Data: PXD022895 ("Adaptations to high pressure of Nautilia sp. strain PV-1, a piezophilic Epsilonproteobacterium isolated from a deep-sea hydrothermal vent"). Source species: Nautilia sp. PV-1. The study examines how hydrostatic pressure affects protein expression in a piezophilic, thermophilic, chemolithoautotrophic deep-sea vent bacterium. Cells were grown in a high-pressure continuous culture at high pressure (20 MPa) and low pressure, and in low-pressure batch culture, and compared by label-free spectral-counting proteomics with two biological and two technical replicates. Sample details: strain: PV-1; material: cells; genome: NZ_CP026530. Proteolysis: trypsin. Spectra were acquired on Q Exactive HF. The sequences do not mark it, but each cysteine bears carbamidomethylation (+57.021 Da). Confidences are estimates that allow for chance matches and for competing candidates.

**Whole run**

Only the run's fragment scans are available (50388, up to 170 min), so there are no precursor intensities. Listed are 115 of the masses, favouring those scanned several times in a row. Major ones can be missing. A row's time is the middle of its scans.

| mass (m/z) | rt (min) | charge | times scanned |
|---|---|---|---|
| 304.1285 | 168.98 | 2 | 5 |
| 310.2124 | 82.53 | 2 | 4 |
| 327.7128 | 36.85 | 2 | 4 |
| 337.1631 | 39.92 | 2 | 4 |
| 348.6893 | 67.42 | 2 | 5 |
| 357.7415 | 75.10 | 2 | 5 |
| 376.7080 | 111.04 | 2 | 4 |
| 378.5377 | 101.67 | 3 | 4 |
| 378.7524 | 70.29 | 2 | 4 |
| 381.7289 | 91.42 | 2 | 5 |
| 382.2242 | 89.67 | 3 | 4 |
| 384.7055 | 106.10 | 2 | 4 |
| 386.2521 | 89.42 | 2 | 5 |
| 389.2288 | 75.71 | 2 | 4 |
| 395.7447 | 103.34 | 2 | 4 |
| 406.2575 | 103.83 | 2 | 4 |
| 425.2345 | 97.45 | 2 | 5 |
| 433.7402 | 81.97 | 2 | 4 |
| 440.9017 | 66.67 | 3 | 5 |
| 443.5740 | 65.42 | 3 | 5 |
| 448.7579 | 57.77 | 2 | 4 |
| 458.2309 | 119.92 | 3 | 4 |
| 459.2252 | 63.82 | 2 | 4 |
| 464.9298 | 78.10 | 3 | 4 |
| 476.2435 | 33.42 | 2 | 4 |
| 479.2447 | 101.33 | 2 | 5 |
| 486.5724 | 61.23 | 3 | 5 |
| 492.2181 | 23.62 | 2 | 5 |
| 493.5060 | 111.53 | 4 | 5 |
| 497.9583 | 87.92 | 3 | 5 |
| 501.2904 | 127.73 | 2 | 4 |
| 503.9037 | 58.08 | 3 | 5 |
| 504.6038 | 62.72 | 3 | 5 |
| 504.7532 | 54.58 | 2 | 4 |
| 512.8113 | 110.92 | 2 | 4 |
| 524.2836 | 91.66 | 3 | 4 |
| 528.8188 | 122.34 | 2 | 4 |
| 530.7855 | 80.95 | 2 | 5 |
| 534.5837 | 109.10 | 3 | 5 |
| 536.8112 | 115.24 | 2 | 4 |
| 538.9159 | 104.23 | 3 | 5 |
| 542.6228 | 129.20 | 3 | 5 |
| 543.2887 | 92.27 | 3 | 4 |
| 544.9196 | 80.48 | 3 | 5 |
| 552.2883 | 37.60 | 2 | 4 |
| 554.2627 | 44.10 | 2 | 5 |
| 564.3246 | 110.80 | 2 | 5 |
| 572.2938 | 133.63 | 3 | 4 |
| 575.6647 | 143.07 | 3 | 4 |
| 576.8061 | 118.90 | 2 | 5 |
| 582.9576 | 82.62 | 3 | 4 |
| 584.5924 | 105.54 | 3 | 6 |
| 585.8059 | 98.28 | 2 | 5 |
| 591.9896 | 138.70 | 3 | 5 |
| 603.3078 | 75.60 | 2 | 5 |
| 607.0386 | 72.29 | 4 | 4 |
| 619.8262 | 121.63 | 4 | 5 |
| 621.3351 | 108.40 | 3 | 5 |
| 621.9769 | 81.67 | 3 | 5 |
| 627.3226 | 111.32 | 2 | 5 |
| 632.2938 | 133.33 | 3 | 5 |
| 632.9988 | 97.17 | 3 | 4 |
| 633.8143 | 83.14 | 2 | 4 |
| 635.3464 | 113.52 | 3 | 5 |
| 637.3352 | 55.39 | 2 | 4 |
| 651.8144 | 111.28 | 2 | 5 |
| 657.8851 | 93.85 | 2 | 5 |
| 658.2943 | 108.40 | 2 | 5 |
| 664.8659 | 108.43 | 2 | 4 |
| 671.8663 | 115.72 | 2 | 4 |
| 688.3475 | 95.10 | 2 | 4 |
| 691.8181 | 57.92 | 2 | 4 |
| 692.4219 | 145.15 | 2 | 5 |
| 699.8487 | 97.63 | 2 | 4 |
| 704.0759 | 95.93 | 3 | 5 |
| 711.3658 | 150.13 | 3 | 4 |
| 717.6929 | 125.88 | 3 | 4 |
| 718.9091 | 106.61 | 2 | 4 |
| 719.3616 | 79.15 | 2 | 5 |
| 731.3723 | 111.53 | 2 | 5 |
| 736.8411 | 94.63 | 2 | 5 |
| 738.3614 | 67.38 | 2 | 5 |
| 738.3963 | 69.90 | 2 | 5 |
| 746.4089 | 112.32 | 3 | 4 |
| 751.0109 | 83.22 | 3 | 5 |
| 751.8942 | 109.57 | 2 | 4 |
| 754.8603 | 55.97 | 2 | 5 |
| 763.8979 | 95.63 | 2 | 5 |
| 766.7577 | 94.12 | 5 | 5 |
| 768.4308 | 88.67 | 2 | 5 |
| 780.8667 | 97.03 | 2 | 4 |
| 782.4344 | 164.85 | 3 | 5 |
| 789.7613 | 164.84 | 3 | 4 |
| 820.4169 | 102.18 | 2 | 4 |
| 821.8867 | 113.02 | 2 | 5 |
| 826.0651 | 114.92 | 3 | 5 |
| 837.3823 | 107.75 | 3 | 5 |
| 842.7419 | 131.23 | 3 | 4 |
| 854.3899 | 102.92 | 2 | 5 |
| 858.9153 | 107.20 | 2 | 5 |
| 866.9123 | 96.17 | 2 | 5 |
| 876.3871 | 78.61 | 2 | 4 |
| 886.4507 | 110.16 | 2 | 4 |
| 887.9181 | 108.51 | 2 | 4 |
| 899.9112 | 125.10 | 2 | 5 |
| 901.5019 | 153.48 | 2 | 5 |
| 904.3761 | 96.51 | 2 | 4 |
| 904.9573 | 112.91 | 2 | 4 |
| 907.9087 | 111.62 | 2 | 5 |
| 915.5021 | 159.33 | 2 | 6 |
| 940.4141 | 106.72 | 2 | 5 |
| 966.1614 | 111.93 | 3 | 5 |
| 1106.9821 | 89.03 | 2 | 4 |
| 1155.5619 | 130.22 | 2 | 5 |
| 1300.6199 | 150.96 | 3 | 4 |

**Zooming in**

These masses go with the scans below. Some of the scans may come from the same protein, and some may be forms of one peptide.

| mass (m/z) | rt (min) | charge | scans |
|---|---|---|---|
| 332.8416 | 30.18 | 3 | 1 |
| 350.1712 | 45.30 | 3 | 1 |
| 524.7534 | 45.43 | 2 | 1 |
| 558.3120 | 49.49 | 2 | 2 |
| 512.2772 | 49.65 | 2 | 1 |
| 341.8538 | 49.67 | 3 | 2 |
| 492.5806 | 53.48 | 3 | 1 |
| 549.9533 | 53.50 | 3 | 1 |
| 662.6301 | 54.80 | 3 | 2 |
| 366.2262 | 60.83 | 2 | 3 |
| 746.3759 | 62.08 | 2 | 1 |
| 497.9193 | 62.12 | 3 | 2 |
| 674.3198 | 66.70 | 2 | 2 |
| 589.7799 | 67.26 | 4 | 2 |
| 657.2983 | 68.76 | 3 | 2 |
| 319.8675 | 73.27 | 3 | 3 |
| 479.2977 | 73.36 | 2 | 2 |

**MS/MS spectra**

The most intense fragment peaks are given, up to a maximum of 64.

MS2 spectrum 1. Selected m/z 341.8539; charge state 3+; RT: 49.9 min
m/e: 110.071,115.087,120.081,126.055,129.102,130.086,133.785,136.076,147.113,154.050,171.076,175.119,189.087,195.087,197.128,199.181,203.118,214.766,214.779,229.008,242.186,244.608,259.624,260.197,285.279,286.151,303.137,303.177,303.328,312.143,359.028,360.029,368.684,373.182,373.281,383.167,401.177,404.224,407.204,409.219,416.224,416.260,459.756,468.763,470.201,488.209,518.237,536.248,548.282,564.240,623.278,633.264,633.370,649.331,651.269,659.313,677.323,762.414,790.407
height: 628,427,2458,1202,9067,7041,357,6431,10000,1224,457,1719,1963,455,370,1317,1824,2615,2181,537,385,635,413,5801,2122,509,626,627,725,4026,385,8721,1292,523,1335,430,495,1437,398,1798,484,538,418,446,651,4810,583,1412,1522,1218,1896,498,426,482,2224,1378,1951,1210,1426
Annotated peaks: 129.102 y1-H2O, 130.086 y1-NH3, 136.076 immonium Y, 147.113 y1, 189.087 a2, 242.186 y2-H2O, 244.608 b4²⁺, 260.197 y2, 373.182 b3, 373.281 y3, 383.167 int ERD-H2O, 401.177 int ERD, 459.756 y7-H2O²⁺, 468.763 y7²⁺, 470.201 b4-H2O, 488.209 b4, 548.282 int RDYL, 564.240 int ERDY, 623.278 a5, 633.264 b5-H2O, 651.269 b5
Sequences that fit:
#1 SERDYLLK | near certain
Protein: Polyribonucleotide nucleotidyltransferase (NAMH_0858, B9L9F3, Nautilia profundicola)

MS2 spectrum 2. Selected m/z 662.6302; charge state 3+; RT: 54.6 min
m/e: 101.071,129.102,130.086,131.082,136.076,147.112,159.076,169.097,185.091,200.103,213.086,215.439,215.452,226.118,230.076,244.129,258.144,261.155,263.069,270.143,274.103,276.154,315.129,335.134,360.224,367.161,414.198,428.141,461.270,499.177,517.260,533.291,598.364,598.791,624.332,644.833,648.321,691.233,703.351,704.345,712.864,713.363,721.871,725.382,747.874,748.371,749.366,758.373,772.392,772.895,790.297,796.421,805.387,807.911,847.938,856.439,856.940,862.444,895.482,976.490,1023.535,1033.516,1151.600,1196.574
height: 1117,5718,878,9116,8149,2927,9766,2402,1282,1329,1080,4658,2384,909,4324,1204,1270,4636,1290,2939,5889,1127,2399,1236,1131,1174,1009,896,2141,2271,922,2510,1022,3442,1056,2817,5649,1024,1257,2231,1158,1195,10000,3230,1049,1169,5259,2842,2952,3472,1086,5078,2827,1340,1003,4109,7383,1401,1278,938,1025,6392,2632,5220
Annotated peaks: 101.071 immonium Q, 129.102 y1-H2O, 130.086 y1-NH3, 136.076 immonium Y, 147.112 y1, 230.076 b3, 258.144 y2-H2O, 276.154 y2, 315.129 int DAQ, 335.134 int YGN, 414.198 int DAQV, 428.141 b5-CH4SO, 499.177 b6-CH4SO, 517.260 y9²⁺, 533.291 y4, 598.791 y10²⁺, 648.321 y5, 691.233 b7, 703.351 y12-H2O²⁺, 747.874 y13²⁺, 748.371 y13²⁺ 13C, 749.366 y6, 790.297 b8, 805.387 y14²⁺, 862.444 y7, 976.490 y8, 1033.516 y9, 1196.574 y10
Sequences that fit:
#1 GGDM(ox)DAQVYGNLTDKEEK | near certain
Protein: Polyribonucleotide nucleotidyltransferase (NAMH_0858, B9L9F3, Nautilia profundicola)

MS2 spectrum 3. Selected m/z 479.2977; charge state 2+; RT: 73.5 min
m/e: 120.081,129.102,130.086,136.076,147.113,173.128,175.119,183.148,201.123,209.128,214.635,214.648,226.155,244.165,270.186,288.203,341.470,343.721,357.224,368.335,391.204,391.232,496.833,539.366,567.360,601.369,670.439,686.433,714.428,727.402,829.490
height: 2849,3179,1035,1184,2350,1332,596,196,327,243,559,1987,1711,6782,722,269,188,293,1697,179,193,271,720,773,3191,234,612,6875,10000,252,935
Annotated peaks: 120.081 immonium F, 129.102 y1-H2O, 130.086 y1-NH3, 147.113 y1, 173.128 a2, 201.123 b2, 226.155 y2-H2O, 244.165 y2, 357.224 b3, 391.232 y3, 539.366 a5, 567.360 b5, 601.369 y5, 686.433 a6, 714.428 b6
Sequences that fit:
#1 SLRPLFPK | near certain
Protein: Polyribonucleotide nucleotidyltransferase (NAMH_0858, B9L9F3, Nautilia profundicola)

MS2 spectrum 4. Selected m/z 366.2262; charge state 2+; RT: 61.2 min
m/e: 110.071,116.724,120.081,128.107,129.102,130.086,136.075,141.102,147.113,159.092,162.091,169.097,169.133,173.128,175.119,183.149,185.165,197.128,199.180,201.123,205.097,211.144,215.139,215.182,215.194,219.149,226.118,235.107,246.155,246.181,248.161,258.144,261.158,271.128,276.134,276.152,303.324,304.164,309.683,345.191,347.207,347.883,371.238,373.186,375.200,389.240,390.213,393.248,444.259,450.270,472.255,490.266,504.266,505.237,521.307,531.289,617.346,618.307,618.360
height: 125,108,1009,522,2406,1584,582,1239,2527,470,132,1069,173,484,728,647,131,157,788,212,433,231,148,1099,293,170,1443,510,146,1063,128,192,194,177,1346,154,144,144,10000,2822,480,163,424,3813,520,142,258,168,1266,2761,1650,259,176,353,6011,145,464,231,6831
Annotated peaks: 120.081 immonium F, 129.102 y1-H2O, 130.086 y1-NH3, 141.102 int PA-CO, 147.113 y1, 169.097 int PA, 183.149 a2, 205.097 int GF, 211.144 b2, 226.118 int PAG, 246.181 y2, 261.158 y5²⁺, 276.134 int AGF, 304.164 int GFV, 309.683 y6²⁺, 373.186 int PAGF, 375.200 int AGFV, 393.248 y3, 450.270 y4, 472.255 int PAGFV, 521.307 y5, 618.360 y6
Sequences that fit:
#1 IPAGFVK | near certain
Protein: Polyribonucleotide nucleotidyltransferase (NAMH_0858, B9L9F3, Nautilia profundicola)

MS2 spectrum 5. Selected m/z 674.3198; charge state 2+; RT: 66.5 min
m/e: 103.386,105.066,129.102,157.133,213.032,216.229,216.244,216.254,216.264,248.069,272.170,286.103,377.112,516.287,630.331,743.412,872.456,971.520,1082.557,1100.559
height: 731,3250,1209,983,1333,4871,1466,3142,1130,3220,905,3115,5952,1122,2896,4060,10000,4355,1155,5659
Annotated peaks: 248.069 b2, 377.112 b3, 516.287 y4, 630.331 y5, 743.412 y6, 872.456 y7, 971.520 y8, 1082.557 y9-H2O, 1100.559 y9
Sequences that fit:
#1 SCEVELNINNR | near certain
Protein: Polyribonucleotide nucleotidyltransferase (NAMH_0858, B9L9F3, Nautilia profundicola)

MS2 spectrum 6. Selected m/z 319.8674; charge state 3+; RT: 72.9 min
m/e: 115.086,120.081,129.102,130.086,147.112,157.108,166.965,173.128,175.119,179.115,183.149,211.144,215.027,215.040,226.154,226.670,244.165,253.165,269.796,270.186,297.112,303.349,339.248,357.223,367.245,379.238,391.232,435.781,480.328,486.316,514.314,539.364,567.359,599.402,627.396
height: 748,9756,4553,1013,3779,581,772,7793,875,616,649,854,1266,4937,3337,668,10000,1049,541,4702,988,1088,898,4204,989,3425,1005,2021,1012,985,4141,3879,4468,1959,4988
The same neutral mass as scan 3, at another charge. The peaks in common include that scan's b3, b5, y1, y2 and y3.
Annotated peaks: 120.081 immonium F, 129.102 y1-H2O, 130.086 y1-NH3, 147.112 y1, 173.128 a2, 179.115 b3²⁺, 183.149 int PL-CO, 211.144 int PL, 226.154 y2-H2O, 244.165 y2, 357.223 b3, 367.245 int LRP, 379.238 y6²⁺, 391.232 y3, 435.781 y7²⁺, 480.328 int LRPL, 514.314 int RPLF, 539.364 a5, 567.359 b5
Sequences that fit:
#1 SLRPLFPK | near certain
Protein: Polyribonucleotide nucleotidyltransferase (NAMH_0858, B9L9F3, Nautilia profundicola)

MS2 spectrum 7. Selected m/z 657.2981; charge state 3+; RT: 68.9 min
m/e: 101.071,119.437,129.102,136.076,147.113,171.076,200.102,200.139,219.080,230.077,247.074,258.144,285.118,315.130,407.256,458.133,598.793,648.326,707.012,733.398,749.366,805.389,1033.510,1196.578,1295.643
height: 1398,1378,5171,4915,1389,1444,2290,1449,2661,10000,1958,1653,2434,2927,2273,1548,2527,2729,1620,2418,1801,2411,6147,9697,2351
Compared with scan 2, the neutral mass is about 16.00 Da lighter. Recurring here: scan 2's b3, y1, y6, y9, y10, y10²⁺ and y14²⁺.
Annotated peaks: 101.071 immonium Q, 129.102 y1-H2O, 136.076 immonium Y, 147.113 y1, 200.102 int AQ, 219.080 int DM-CO, 230.077 b3, 247.074 int DM, 258.144 y2-H2O, 315.130 int DAQ, 458.133 b5-H2O, 598.793 y10²⁺, 749.366 y6, 805.389 y14²⁺, 1033.510 y9, 1196.578 y10, 1295.643 y11
Sequences that fit:
#1 GGDMDAQVYGNLTDKEEK | very likely
Protein: Polyribonucleotide nucleotidyltransferase (NAMH_0858, B9L9F3, Nautilia profundicola)

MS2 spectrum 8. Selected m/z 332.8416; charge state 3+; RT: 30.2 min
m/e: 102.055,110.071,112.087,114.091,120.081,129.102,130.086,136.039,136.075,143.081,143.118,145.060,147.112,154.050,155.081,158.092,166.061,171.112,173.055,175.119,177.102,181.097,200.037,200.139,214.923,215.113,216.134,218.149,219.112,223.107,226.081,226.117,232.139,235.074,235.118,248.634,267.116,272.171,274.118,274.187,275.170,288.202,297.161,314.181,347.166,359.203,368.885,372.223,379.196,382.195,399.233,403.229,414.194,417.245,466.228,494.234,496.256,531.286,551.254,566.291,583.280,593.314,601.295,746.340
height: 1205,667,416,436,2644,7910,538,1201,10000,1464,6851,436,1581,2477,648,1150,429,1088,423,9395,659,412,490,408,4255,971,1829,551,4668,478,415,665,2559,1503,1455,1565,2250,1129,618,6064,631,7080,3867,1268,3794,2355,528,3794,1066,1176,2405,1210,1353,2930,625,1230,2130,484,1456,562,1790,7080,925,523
Annotated peaks: 102.055 immonium E, 112.087 immonium R-NH3, 136.075 immonium Y, 158.092 y1-NH3, 175.119 y1, 181.097 b3-H2O²⁺, 216.134 b2, 288.202 y2, 379.196 b3, 399.233 y3-H2O, 417.245 y3, 466.228 b4, 531.286 y4, 601.295 y5-NH3
Sequences that fit:
#1 SKYSNELR | very likely
Protein: Polyribonucleotide nucleotidyltransferase (NAMH_0858, B9L9F3, Nautilia profundicola)

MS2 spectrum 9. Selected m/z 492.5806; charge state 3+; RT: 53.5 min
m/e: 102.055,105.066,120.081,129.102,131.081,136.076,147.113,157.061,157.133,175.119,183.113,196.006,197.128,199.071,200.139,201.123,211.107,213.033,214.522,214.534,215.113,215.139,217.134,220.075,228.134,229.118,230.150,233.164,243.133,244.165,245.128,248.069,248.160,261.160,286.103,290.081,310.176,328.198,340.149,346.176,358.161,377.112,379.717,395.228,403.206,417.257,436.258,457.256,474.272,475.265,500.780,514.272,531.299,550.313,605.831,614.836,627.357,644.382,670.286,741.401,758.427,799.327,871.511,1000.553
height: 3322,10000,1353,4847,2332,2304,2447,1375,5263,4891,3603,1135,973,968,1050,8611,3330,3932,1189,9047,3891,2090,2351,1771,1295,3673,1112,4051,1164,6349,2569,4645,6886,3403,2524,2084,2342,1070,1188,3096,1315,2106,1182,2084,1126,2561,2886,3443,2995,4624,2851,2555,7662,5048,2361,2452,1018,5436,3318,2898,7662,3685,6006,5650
Compared with scan 5, this peptide measures about 128.09 Da heavier. Shared peaks include that scan's b2 and b3. Moved by the same mass: scan 5's y4 to 644.382 (y5 here), y5 to 758.427 (y6 here), y6 to 871.511 (y7 here), y7 to 1000.553 (y8 here).
Annotated peaks: 102.055 immonium E, 129.102 y1-H2O, 147.113 y1, 220.075 a2, 248.069 b2, 340.149 int EVE-H2O, 358.161 int EVE, 377.112 b3, 379.717 y6²⁺, 417.257 y3, 436.258 y7²⁺, 500.780 y8²⁺, 514.272 y4-NH3, 531.299 y4, 550.313 y9²⁺, 605.831 y10-H2O²⁺, 614.836 y10²⁺, 627.357 y5-NH3, 644.382 y5, 741.401 y6-NH3, 758.427 y6, 871.511 y7, 1000.553 y8
Sequences that fit:
#1 SCEVELNINNRK | near certain
Protein: Polyribonucleotide nucleotidyltransferase (NAMH_0858, B9L9F3, Nautilia profundicola)

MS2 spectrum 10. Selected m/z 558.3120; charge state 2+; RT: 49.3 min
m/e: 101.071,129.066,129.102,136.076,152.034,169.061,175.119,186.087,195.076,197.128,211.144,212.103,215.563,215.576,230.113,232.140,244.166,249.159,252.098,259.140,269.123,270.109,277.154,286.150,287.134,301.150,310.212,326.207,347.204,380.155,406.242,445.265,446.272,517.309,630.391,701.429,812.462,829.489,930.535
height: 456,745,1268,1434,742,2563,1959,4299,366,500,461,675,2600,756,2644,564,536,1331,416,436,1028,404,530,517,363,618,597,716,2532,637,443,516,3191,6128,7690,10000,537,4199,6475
Annotated peaks: 101.071 immonium Q, 169.061 b2-NH3, 175.119 y1, 186.087 b2, 212.103 int QT-H2O, 230.113 int QT, 259.140 a3, 269.123 b3-H2O, 270.109 b3-NH3, 287.134 b3, 301.150 int TQA, 347.204 y3, 406.242 y8-H2O²⁺, 446.272 y4, 517.309 y5, 630.391 y6, 701.429 y7, 812.462 y8-NH3, 829.489 y8, 930.535 y9
Sequences that fit:
#1 GQTQALAVATR | near certain
Protein: Polyribonucleotide nucleotidyltransferase (NAMH_0858, B9L9F3, Nautilia profundicola)

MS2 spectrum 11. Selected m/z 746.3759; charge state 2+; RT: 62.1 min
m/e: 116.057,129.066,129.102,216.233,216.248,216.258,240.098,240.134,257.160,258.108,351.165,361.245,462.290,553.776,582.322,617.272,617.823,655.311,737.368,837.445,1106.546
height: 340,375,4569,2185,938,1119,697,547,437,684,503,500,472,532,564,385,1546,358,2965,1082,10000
Annotated peaks: 240.098 b2-H2O, 257.160 int QK, 258.108 b2, 553.776 y10²⁺, 617.823 y11²⁺, 737.368 parent-H2O²⁺, 837.445 y7, 1106.546 y10
Sequences that fit:
#1 EQKPGDFETLTAR | very likely
Protein: Polyribonucleotide nucleotidyltransferase (NAMH_0858, B9L9F3, Nautilia profundicola)

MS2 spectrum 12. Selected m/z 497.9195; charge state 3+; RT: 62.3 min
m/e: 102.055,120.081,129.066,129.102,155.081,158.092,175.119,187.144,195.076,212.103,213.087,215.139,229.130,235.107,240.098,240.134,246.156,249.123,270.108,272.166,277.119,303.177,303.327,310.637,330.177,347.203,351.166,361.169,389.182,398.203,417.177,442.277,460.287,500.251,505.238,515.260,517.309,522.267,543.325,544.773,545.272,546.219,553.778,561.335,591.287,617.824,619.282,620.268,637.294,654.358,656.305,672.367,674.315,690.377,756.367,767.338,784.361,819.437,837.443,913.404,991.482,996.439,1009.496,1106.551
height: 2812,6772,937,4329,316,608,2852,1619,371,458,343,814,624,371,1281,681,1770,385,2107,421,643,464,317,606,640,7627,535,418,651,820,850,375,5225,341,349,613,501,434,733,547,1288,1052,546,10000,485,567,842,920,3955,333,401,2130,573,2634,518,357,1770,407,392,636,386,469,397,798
Same neutral mass as scan 11, at another charge and at about the same time. Shared peaks include scan 11's y7, y10, y10²⁺ and y11²⁺.
Annotated peaks: 102.055 a1, 120.081 immonium F, 155.081 int PG, 158.092 y1-NH3, 175.119 y1, 187.144 int TL-CO, 215.139 int TL, 229.130 y2-NH3, 240.098 b2-H2O, 246.156 y2, 249.123 int FE-CO, 270.108 int PGD, 272.166 y5-H2O²⁺, 277.119 int FE, 330.177 y3-NH3, 347.203 y3, 398.203 int KPGD, 417.177 int PGDF, 442.277 y4-H2O, 460.287 y4, 522.267 b5-H2O, 543.325 y5-H2O, 544.773 y10-H2O²⁺, 546.219 int PGDFE, 553.778 y10²⁺, 561.335 y5, 617.824 y11²⁺, 637.294 b6-H2O, 672.367 y6-H2O, 690.377 y6, 784.361 b7-H2O, 819.437 y7-H2O, 837.443 y7, 913.404 b8-H2O, 991.482 y9-H2O, 1009.496 y9, 1106.551 y10
Sequences that fit:
#1 EQKPGDFETLTAR | near certain
Protein: Polyribonucleotide nucleotidyltransferase (NAMH_0858, B9L9F3, Nautilia profundicola)

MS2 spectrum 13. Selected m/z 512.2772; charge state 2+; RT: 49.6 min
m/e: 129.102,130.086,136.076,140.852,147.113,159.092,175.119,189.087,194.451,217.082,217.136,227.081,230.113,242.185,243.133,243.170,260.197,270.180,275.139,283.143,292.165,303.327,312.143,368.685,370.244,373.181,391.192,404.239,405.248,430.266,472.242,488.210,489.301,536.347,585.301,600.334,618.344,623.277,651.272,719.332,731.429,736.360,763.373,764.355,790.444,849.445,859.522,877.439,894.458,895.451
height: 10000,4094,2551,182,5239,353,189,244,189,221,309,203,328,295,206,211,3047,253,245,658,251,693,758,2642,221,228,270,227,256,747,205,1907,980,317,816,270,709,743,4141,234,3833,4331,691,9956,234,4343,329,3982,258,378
Same neutral mass as scan 1, in a different charge state and at about the same time. Shared peaks include that scan's b3, b4, b5, y1 and y2.
Annotated peaks: 129.102 y1-H2O, 130.086 y1-NH3, 136.076 immonium Y, 147.113 y1, 189.087 a2, 217.082 b2, 242.185 y2-H2O, 243.170 y2-NH3, 260.197 y2, 373.181 b3, 404.239 y6²⁺, 488.210 b4, 536.347 y4, 623.277 a5, 651.272 b5, 736.360 a6, 764.355 b6, 790.444 y6-NH3, 849.445 a7, 877.439 b7
Sequences that fit:
#1 SERDYLLK | near certain
Protein: Polyribonucleotide nucleotidyltransferase (NAMH_0858, B9L9F3, Nautilia profundicola)

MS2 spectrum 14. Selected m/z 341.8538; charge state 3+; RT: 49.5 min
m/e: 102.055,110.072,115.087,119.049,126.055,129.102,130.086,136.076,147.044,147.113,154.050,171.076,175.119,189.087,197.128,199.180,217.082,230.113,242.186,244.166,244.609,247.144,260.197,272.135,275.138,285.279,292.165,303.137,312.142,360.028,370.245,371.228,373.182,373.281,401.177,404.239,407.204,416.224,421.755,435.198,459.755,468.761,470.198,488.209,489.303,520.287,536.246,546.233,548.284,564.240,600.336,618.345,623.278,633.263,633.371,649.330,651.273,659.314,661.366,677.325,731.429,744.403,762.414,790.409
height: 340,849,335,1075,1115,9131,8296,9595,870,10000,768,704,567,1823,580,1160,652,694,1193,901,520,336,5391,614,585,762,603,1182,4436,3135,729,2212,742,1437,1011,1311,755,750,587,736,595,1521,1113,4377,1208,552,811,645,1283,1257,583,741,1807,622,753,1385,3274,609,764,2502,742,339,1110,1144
Same neutral mass as scan 13, at another charge and at about the same time. Shared peaks include scan 13's b2, b3, b4, b5, y1, y2 and y6²⁺.
Annotated peaks: 102.055 immonium E, 129.102 y1-H2O, 130.086 y1-NH3, 136.076 immonium Y, 147.113 y1, 189.087 a2, 217.082 b2, 242.186 y2-H2O, 244.609 b4²⁺, 260.197 y2, 272.135 int RD, 373.182 b3, 373.281 y3, 401.177 int ERD, 404.239 y6²⁺, 435.198 int RDY, 459.755 y7-H2O²⁺, 468.761 y7²⁺, 470.198 b4-H2O, 488.209 b4, 548.284 int RDYL, 564.240 int ERDY, 623.278 a5, 633.263 b5-H2O, 651.273 b5
Sequences that fit:
#1 SERDYLLK | near certain
Protein: Polyribonucleotide nucleotidyltransferase (NAMH_0858, B9L9F3, Nautilia profundicola)

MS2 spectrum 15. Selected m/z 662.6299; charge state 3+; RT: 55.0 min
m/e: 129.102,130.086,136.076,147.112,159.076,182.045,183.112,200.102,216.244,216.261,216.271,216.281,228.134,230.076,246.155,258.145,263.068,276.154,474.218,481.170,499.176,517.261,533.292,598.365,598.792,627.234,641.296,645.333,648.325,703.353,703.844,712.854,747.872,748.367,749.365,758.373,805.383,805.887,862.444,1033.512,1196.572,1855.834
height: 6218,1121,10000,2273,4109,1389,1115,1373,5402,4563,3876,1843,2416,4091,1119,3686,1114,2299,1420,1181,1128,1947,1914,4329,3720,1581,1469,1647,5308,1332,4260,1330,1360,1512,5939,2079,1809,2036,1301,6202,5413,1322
Same precursor as scan 2 and at about the same time. The peaks in common include scan 2's y6, y7, y9, y9²⁺, y10, y10²⁺, y13²⁺ and y14²⁺.
Annotated peaks: 129.102 y1-H2O, 130.086 y1-NH3, 136.076 immonium Y, 147.112 y1, 200.102 int AQ, 228.134 int QV, 230.076 b3, 258.145 y2-H2O, 263.068 int DM(ox), 276.154 y2, 474.218 int TDKE, 499.176 b6-CH4SO, 517.261 y9²⁺, 533.292 y4, 598.792 y10²⁺, 627.234 b7-CH4SO, 641.296 parent-CH4SO³⁺, 648.325 y5, 703.353 y12-H2O²⁺, 703.844 y12-NH3²⁺, 747.872 y13²⁺, 748.367 y13²⁺ 13C, 749.365 y6, 805.383 y14²⁺, 805.887 y14²⁺ 13C, 862.444 y7, 1033.512 y9, 1196.572 y10
Sequences that fit:
#1 GGDM(ox)DAQVYGNLTDKEEK | near certain
Protein: Polyribonucleotide nucleotidyltransferase (NAMH_0858, B9L9F3, Nautilia profundicola)

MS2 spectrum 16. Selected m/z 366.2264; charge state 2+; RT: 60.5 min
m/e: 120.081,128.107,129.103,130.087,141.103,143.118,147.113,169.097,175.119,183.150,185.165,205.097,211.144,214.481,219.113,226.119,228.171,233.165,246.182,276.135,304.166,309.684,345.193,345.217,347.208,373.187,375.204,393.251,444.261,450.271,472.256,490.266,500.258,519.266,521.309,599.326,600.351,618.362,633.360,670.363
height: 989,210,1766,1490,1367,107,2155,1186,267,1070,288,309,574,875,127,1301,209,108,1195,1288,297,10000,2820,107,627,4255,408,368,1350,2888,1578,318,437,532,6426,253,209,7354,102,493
The same precursor as scan 4. The peaks in common include scan 4's b2, y1, y2, y3, y4, y5, y6 and y6²⁺.
Annotated peaks: 120.081 immonium F, 129.103 y1-H2O, 130.087 y1-NH3, 141.103 int PA-CO, 147.113 y1, 169.097 int PA, 183.150 a2, 205.097 int GF, 211.144 b2, 226.119 int PAG, 228.171 y2-H2O, 246.182 y2, 276.135 int AGF, 304.166 int GFV, 309.684 y6²⁺, 373.187 int PAGF, 375.204 int AGFV, 393.251 y3, 450.271 y4, 472.256 int PAGFV, 521.309 y5, 618.362 y6
Sequences that fit:
#1 IPAGFVK | near certain
Protein: Polyribonucleotide nucleotidyltransferase (NAMH_0858, B9L9F3, Nautilia profundicola)

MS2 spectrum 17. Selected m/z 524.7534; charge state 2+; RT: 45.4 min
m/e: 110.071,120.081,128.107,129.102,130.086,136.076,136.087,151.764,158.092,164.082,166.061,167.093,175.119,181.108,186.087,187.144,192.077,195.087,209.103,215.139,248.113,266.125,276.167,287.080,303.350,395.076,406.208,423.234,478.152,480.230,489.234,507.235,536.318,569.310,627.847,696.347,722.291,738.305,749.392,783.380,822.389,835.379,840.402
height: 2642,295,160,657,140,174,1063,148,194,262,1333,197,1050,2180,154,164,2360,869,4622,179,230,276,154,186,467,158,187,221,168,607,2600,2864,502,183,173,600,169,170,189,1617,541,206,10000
Annotated peaks: 110.071 immonium H, 120.081 immonium F, 158.092 y1-NH3, 167.093 int HG-CO, 175.119 y1, 181.108 a2, 195.087 int HG, 209.103 b2, 248.113 b3-H2O, 266.125 b3, 276.167 y2, 406.208 y3-NH3, 423.234 y3, 480.230 y8-H2O²⁺, 489.234 y8²⁺, 536.318 y4, 696.347 y5, 783.380 y6, 822.389 y7-H2O, 840.402 y7
Sequences that fit:
#1 AHGSCLFTR | near certain
Protein: Polyribonucleotide nucleotidyltransferase (NAMH_0858, B9L9F3, Nautilia profundicola)

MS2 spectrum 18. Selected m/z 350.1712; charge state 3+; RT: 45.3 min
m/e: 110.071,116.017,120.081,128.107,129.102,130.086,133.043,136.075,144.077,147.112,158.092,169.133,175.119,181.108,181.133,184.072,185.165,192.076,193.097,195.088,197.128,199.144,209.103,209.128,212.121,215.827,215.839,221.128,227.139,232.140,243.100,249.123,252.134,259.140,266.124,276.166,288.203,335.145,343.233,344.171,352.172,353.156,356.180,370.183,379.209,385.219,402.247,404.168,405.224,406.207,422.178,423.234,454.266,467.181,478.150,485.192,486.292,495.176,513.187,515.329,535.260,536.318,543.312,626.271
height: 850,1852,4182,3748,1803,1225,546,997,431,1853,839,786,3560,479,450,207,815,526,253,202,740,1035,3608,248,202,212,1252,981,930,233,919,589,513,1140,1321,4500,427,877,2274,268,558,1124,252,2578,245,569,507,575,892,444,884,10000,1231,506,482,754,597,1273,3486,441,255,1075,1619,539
Same neutral mass as scan 17, at another charge and at about the same time. Recurring here: that scan's b2, b3, y1, y2, y3 and y4.
Annotated peaks: 110.071 immonium H, 120.081 immonium F, 133.043 immonium C(cam), 158.092 y1-NH3, 175.119 y1, 181.108 a2, 195.088 int HG, 209.103 b2, 212.121 y3²⁺, 221.128 int FT-CO, 249.123 int FT, 259.140 y2-NH3, 266.124 b3, 276.166 y2, 335.145 b4-H2O, 344.171 parent-H2O³⁺, 353.156 b4, 405.224 y3-H2O, 406.207 y3-NH3, 423.234 y3, 485.192 a5, 495.176 b5-H2O, 513.187 b5, 536.318 y4, 626.271 b6
Sequences that fit:
#1 AHGSCLFTR | near certain
Protein: Polyribonucleotide nucleotidyltransferase (NAMH_0858, B9L9F3, Nautilia profundicola)

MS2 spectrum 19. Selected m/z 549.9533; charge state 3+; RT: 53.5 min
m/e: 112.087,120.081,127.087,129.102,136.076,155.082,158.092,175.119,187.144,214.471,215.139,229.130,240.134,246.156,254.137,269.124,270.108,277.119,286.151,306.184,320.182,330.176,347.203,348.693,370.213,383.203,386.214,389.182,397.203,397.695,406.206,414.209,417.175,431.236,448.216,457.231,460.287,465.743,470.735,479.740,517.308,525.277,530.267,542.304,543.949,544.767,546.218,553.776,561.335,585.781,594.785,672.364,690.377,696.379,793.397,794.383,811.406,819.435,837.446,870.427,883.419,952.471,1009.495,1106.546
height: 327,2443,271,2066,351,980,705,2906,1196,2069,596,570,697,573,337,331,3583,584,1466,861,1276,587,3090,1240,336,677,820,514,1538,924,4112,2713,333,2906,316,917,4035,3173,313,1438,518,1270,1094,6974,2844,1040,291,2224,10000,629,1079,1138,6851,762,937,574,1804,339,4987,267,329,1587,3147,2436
Relative to scan 11, the neutral mass is about 156.10 Da heavier. Shared peaks include that scan's y7, y10 and y10²⁺. Moved by the same mass: scan 11's b2 to 414.209 (b3 here).
Annotated peaks: 112.087 immonium R-NH3, 120.081 immonium F, 127.087 int PG-CO, 155.082 int PG, 158.092 y1-NH3, 175.119 y1, 187.144 int TL-CO, 215.139 int TL, 229.130 y2-NH3, 246.156 y2, 269.124 b2-NH3, 270.108 int PGD, 277.119 int FE, 286.151 b2, 320.182 b5²⁺, 330.176 y3-NH3, 347.203 y3, 348.693 b6²⁺, 386.214 a3, 397.203 b7-H2O²⁺, 397.695 b7-NH3²⁺, 406.206 b7²⁺, 414.209 b3, 417.175 int PGDF, 460.287 y4, 470.735 b8-H2O²⁺, 479.740 b8²⁺, 525.277 b4-NH3, 542.304 b4, 543.949 parent-H2O³⁺, 544.767 y10-H2O²⁺, 546.218 int PGDFE, 553.776 y10²⁺, 561.335 y5, 585.781 b10-H2O²⁺, 594.785 b10²⁺, 672.364 y6-H2O, 690.377 y6, 696.379 b6, 793.397 b7-H2O, 794.383 b7-NH3, 811.406 b7, 819.435 y7-H2O, 837.446 y7, 952.471 y8, 1009.495 y9, 1106.546 y10
Sequences that fit:
#1 REQKPGDFETLTAR | near certain
Protein: Polyribonucleotide nucleotidyltransferase (NAMH_0858, B9L9F3, Nautilia profundicola)

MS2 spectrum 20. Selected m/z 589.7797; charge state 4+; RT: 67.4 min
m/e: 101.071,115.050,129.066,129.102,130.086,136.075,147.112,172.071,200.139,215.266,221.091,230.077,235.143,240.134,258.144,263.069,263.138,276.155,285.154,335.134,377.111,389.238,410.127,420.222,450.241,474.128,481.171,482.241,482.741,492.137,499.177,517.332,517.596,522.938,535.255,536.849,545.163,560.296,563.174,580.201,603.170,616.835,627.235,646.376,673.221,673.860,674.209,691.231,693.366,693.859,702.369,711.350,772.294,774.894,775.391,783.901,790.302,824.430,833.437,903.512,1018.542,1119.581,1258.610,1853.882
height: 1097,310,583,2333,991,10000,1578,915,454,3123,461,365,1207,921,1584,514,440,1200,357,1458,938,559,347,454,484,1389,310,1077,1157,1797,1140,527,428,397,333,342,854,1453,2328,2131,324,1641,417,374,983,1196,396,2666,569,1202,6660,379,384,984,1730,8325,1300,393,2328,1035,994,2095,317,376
Against scan 2, the neutral mass is about 370.22 Da heavier. Recurring here: scan 2's b3, b7, b8, y1 and y2. Moved by the same mass, divided by the ion's charge: scan 2's y4 to 903.512 (y7 here), y5 to 1018.542 (y8 here), y6 to 1119.581 (y9 here), y9²⁺ to 702.369 (y12²⁺ here), y10²⁺ to 783.901 (y13²⁺ here).
Annotated peaks: 101.071 immonium Q, 115.050 b2, 129.102 y1-H2O, 130.086 y1-NH3, 136.075 immonium Y, 147.112 y1, 172.071 int GN, 221.091 int YG, 230.077 b3, 235.143 int VY-CO, 258.144 y2-H2O, 263.069 int DM(ox), 263.138 int VY, 276.155 y2, 285.154 int GNL, 335.134 int YGN, 377.111 b4, 389.238 y3, 474.128 b5-H2O, 492.137 b5, 499.177 b6-CH4SO, 517.332 y4, 522.938 y13³⁺, 545.163 b6-H2O, 560.296 y9²⁺, 563.174 b6, 616.835 y10²⁺, 627.235 b7-CH4SO, 646.376 y5, 673.221 b7-H2O, 673.860 y11²⁺, 674.209 b7-NH3, 691.231 b7, 693.366 y12-H2O²⁺, 693.859 y12-NH3²⁺, 702.369 y12²⁺, 772.294 b8-H2O, 774.894 y13-H2O²⁺, 775.391 y13-NH3²⁺, 783.901 y13²⁺, 790.302 b8, 824.430 y14-H2O²⁺, 833.437 y14²⁺, 903.512 y7, 1018.542 y8, 1119.581 y9
Sequences that fit:
#1 GGDM(ox)DAQVYGNLTDKEEKLEK | near certain
Protein: Polyribonucleotide nucleotidyltransferase (NAMH_0858, B9L9F3, Nautilia profundicola)

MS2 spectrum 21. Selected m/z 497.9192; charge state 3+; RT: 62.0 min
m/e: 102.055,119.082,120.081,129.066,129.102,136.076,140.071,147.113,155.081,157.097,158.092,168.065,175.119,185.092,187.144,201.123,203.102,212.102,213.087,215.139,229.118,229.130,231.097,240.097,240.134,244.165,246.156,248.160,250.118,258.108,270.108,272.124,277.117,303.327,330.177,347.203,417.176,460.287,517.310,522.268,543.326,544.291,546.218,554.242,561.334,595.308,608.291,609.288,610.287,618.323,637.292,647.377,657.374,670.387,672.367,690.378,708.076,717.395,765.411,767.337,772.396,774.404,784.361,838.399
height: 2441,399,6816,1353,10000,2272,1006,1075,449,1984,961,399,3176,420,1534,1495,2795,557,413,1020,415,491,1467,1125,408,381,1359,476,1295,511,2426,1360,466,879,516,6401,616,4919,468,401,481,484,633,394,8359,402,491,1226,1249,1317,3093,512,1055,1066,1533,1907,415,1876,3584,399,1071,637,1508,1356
Same precursor as scan 12 and at about the same time. Shared peaks include scan 12's y1, y2, y3, y4, y5 and y6.
Annotated peaks: 102.055 a1, 120.081 immonium F, 155.081 int PG, 158.092 y1-NH3, 175.119 y1, 185.092 b3-NH3²⁺, 187.144 int TL-CO, 203.102 int ET-CO, 213.087 int ET-H2O, 215.139 int TL, 229.130 y2-NH3, 231.097 int ET, 240.097 b2-H2O, 246.156 y2, 258.108 b2, 270.108 int PGD, 277.117 int FE, 330.177 y3-NH3, 347.203 y3, 417.176 int PGDF, 460.287 y4, 522.268 b5-H2O, 543.326 y5-H2O, 546.218 int PGDFE, 561.334 y5, 637.292 b6-H2O, 672.367 y6-H2O, 690.378 y6, 784.361 b7-H2O
Sequences that fit:
#1 EQKPGDFETLTAR | near certain
Protein: Polyribonucleotide nucleotidyltransferase (NAMH_0858, B9L9F3, Nautilia profundicola)

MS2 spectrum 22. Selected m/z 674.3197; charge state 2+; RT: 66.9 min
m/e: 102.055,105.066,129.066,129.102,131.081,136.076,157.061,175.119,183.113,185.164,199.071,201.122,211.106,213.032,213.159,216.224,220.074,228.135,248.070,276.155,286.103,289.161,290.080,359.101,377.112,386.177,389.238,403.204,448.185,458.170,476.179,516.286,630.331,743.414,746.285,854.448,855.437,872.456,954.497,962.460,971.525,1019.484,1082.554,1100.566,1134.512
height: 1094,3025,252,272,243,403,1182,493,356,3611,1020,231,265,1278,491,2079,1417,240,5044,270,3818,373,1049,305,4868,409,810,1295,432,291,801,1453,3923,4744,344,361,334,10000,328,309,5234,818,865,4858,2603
Same precursor as scan 5 and at about the same time. The peaks in common include scan 5's b2, b3, y4, y5, y6, y7, y8 and y9.
Annotated peaks: 102.055 immonium E, 175.119 y1, 220.074 a2, 228.135 int LN, 248.070 b2, 289.161 y2, 290.080 int CE, 359.101 b3-H2O, 377.112 b3, 386.177 y3-NH3, 403.204 y3, 448.185 a4, 458.170 b4-H2O, 476.179 b4, 516.286 y4, 630.331 y5, 743.414 y6, 854.448 y7-H2O, 855.437 y7-NH3, 872.456 y7, 954.497 y8-NH3, 971.525 y8, 1082.554 y9-H2O, 1100.566 y9
Sequences that fit:
#1 SCEVELNINNR | near certain
Protein: Polyribonucleotide nucleotidyltransferase (NAMH_0858, B9L9F3, Nautilia profundicola)

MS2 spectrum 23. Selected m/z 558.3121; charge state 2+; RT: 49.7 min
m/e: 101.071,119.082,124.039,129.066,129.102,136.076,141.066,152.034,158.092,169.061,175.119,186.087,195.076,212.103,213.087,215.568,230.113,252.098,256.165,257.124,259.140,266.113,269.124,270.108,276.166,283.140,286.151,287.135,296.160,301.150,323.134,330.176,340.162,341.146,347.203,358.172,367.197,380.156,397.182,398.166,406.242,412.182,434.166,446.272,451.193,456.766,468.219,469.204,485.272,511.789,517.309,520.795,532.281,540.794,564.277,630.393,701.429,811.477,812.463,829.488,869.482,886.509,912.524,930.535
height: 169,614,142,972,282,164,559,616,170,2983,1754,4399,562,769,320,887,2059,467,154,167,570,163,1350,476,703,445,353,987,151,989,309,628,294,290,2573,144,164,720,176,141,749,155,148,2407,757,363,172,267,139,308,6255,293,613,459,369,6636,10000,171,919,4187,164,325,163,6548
Same precursor as scan 10 and at about the same time. Recurring here: that scan's y1, y3, y4, y5, y6, y7, y8 and y9.
Annotated peaks: 101.071 immonium Q, 158.092 a2, 169.061 b2-NH3, 175.119 y1, 186.087 b2, 212.103 int QT-H2O, 230.113 int QT, 256.165 int ALA, 259.140 a3, 269.124 b3-H2O, 270.108 b3-NH3, 276.166 y2, 283.140 int TQA-H2O, 287.135 b3, 301.150 int TQA, 330.176 y3-NH3, 340.162 int QTQ-H2O, 347.203 y3, 358.172 int QTQ, 397.182 b4-H2O, 398.166 b4-NH3, 406.242 y8-H2O²⁺, 446.272 y4, 456.766 y9-H2O²⁺, 468.219 b5-H2O, 469.204 b5-NH3, 517.309 y5, 520.795 y10-H2O²⁺, 630.393 y6, 701.429 y7, 811.477 y8-H2O, 812.463 y8-NH3, 829.488 y8, 912.524 y9-H2O, 930.535 y9
Sequences that fit:
#1 GQTQALAVATR | near certain
Protein: Polyribonucleotide nucleotidyltransferase (NAMH_0858, B9L9F3, Nautilia profundicola)

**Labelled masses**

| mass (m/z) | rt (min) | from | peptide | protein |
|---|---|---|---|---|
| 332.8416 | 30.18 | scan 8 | SKYSNELR | Polyribonucleotide nucleotidyltransferase (B9L9F3) |
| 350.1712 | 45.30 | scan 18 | AHGSCLFTR | Polyribonucleotide nucleotidyltransferase (B9L9F3) |
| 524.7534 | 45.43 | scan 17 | AHGSCLFTR | Polyribonucleotide nucleotidyltransferase (B9L9F3) |
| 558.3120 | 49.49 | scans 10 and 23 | GQTQALAVATR | Polyribonucleotide nucleotidyltransferase (B9L9F3) |
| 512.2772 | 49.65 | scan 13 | SERDYLLK | Polyribonucleotide nucleotidyltransferase (B9L9F3) |
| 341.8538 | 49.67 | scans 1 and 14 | SERDYLLK | Polyribonucleotide nucleotidyltransferase (B9L9F3) |
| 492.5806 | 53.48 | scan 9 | SCEVELNINNRK | Polyribonucleotide nucleotidyltransferase (B9L9F3) |
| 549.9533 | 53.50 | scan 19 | REQKPGDFETLTAR | Polyribonucleotide nucleotidyltransferase (B9L9F3) |
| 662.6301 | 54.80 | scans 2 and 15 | GGDM(ox)DAQVYGNLTDKEEK | Polyribonucleotide nucleotidyltransferase (B9L9F3) |
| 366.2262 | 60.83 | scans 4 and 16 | IPAGFVK | Polyribonucleotide nucleotidyltransferase (B9L9F3) |
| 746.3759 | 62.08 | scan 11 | EQKPGDFETLTAR | Polyribonucleotide nucleotidyltransferase (B9L9F3) |
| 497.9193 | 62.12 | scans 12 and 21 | EQKPGDFETLTAR | Polyribonucleotide nucleotidyltransferase (B9L9F3) |
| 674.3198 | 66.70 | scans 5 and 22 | SCEVELNINNR | Polyribonucleotide nucleotidyltransferase (B9L9F3) |
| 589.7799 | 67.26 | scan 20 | GGDM(ox)DAQVYGNLTDKEEKLEK | Polyribonucleotide nucleotidyltransferase (B9L9F3) |
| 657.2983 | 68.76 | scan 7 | GGDMDAQVYGNLTDKEEK | Polyribonucleotide nucleotidyltransferase (B9L9F3) |
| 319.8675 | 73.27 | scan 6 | SLRPLFPK | Polyribonucleotide nucleotidyltransferase (B9L9F3) |
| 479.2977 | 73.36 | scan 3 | SLRPLFPK | Polyribonucleotide nucleotidyltransferase (B9L9F3) |

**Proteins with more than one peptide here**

- Scans 1, 2, 3, 4, 5, 6, 7, 8, 9, 10, 11, 12, 13, 14, 15, 16, 17, 18, 19, 20, 21, 22 and 23: 12 peptides of Polyribonucleotide nucleotidyltransferase (NAMH_0858, B9L9F3, Nautilia profundicola). These scans cover residues 2-13, 71-91, 96-103, 278-285, 294-301 and 364-404 of its 451 residues.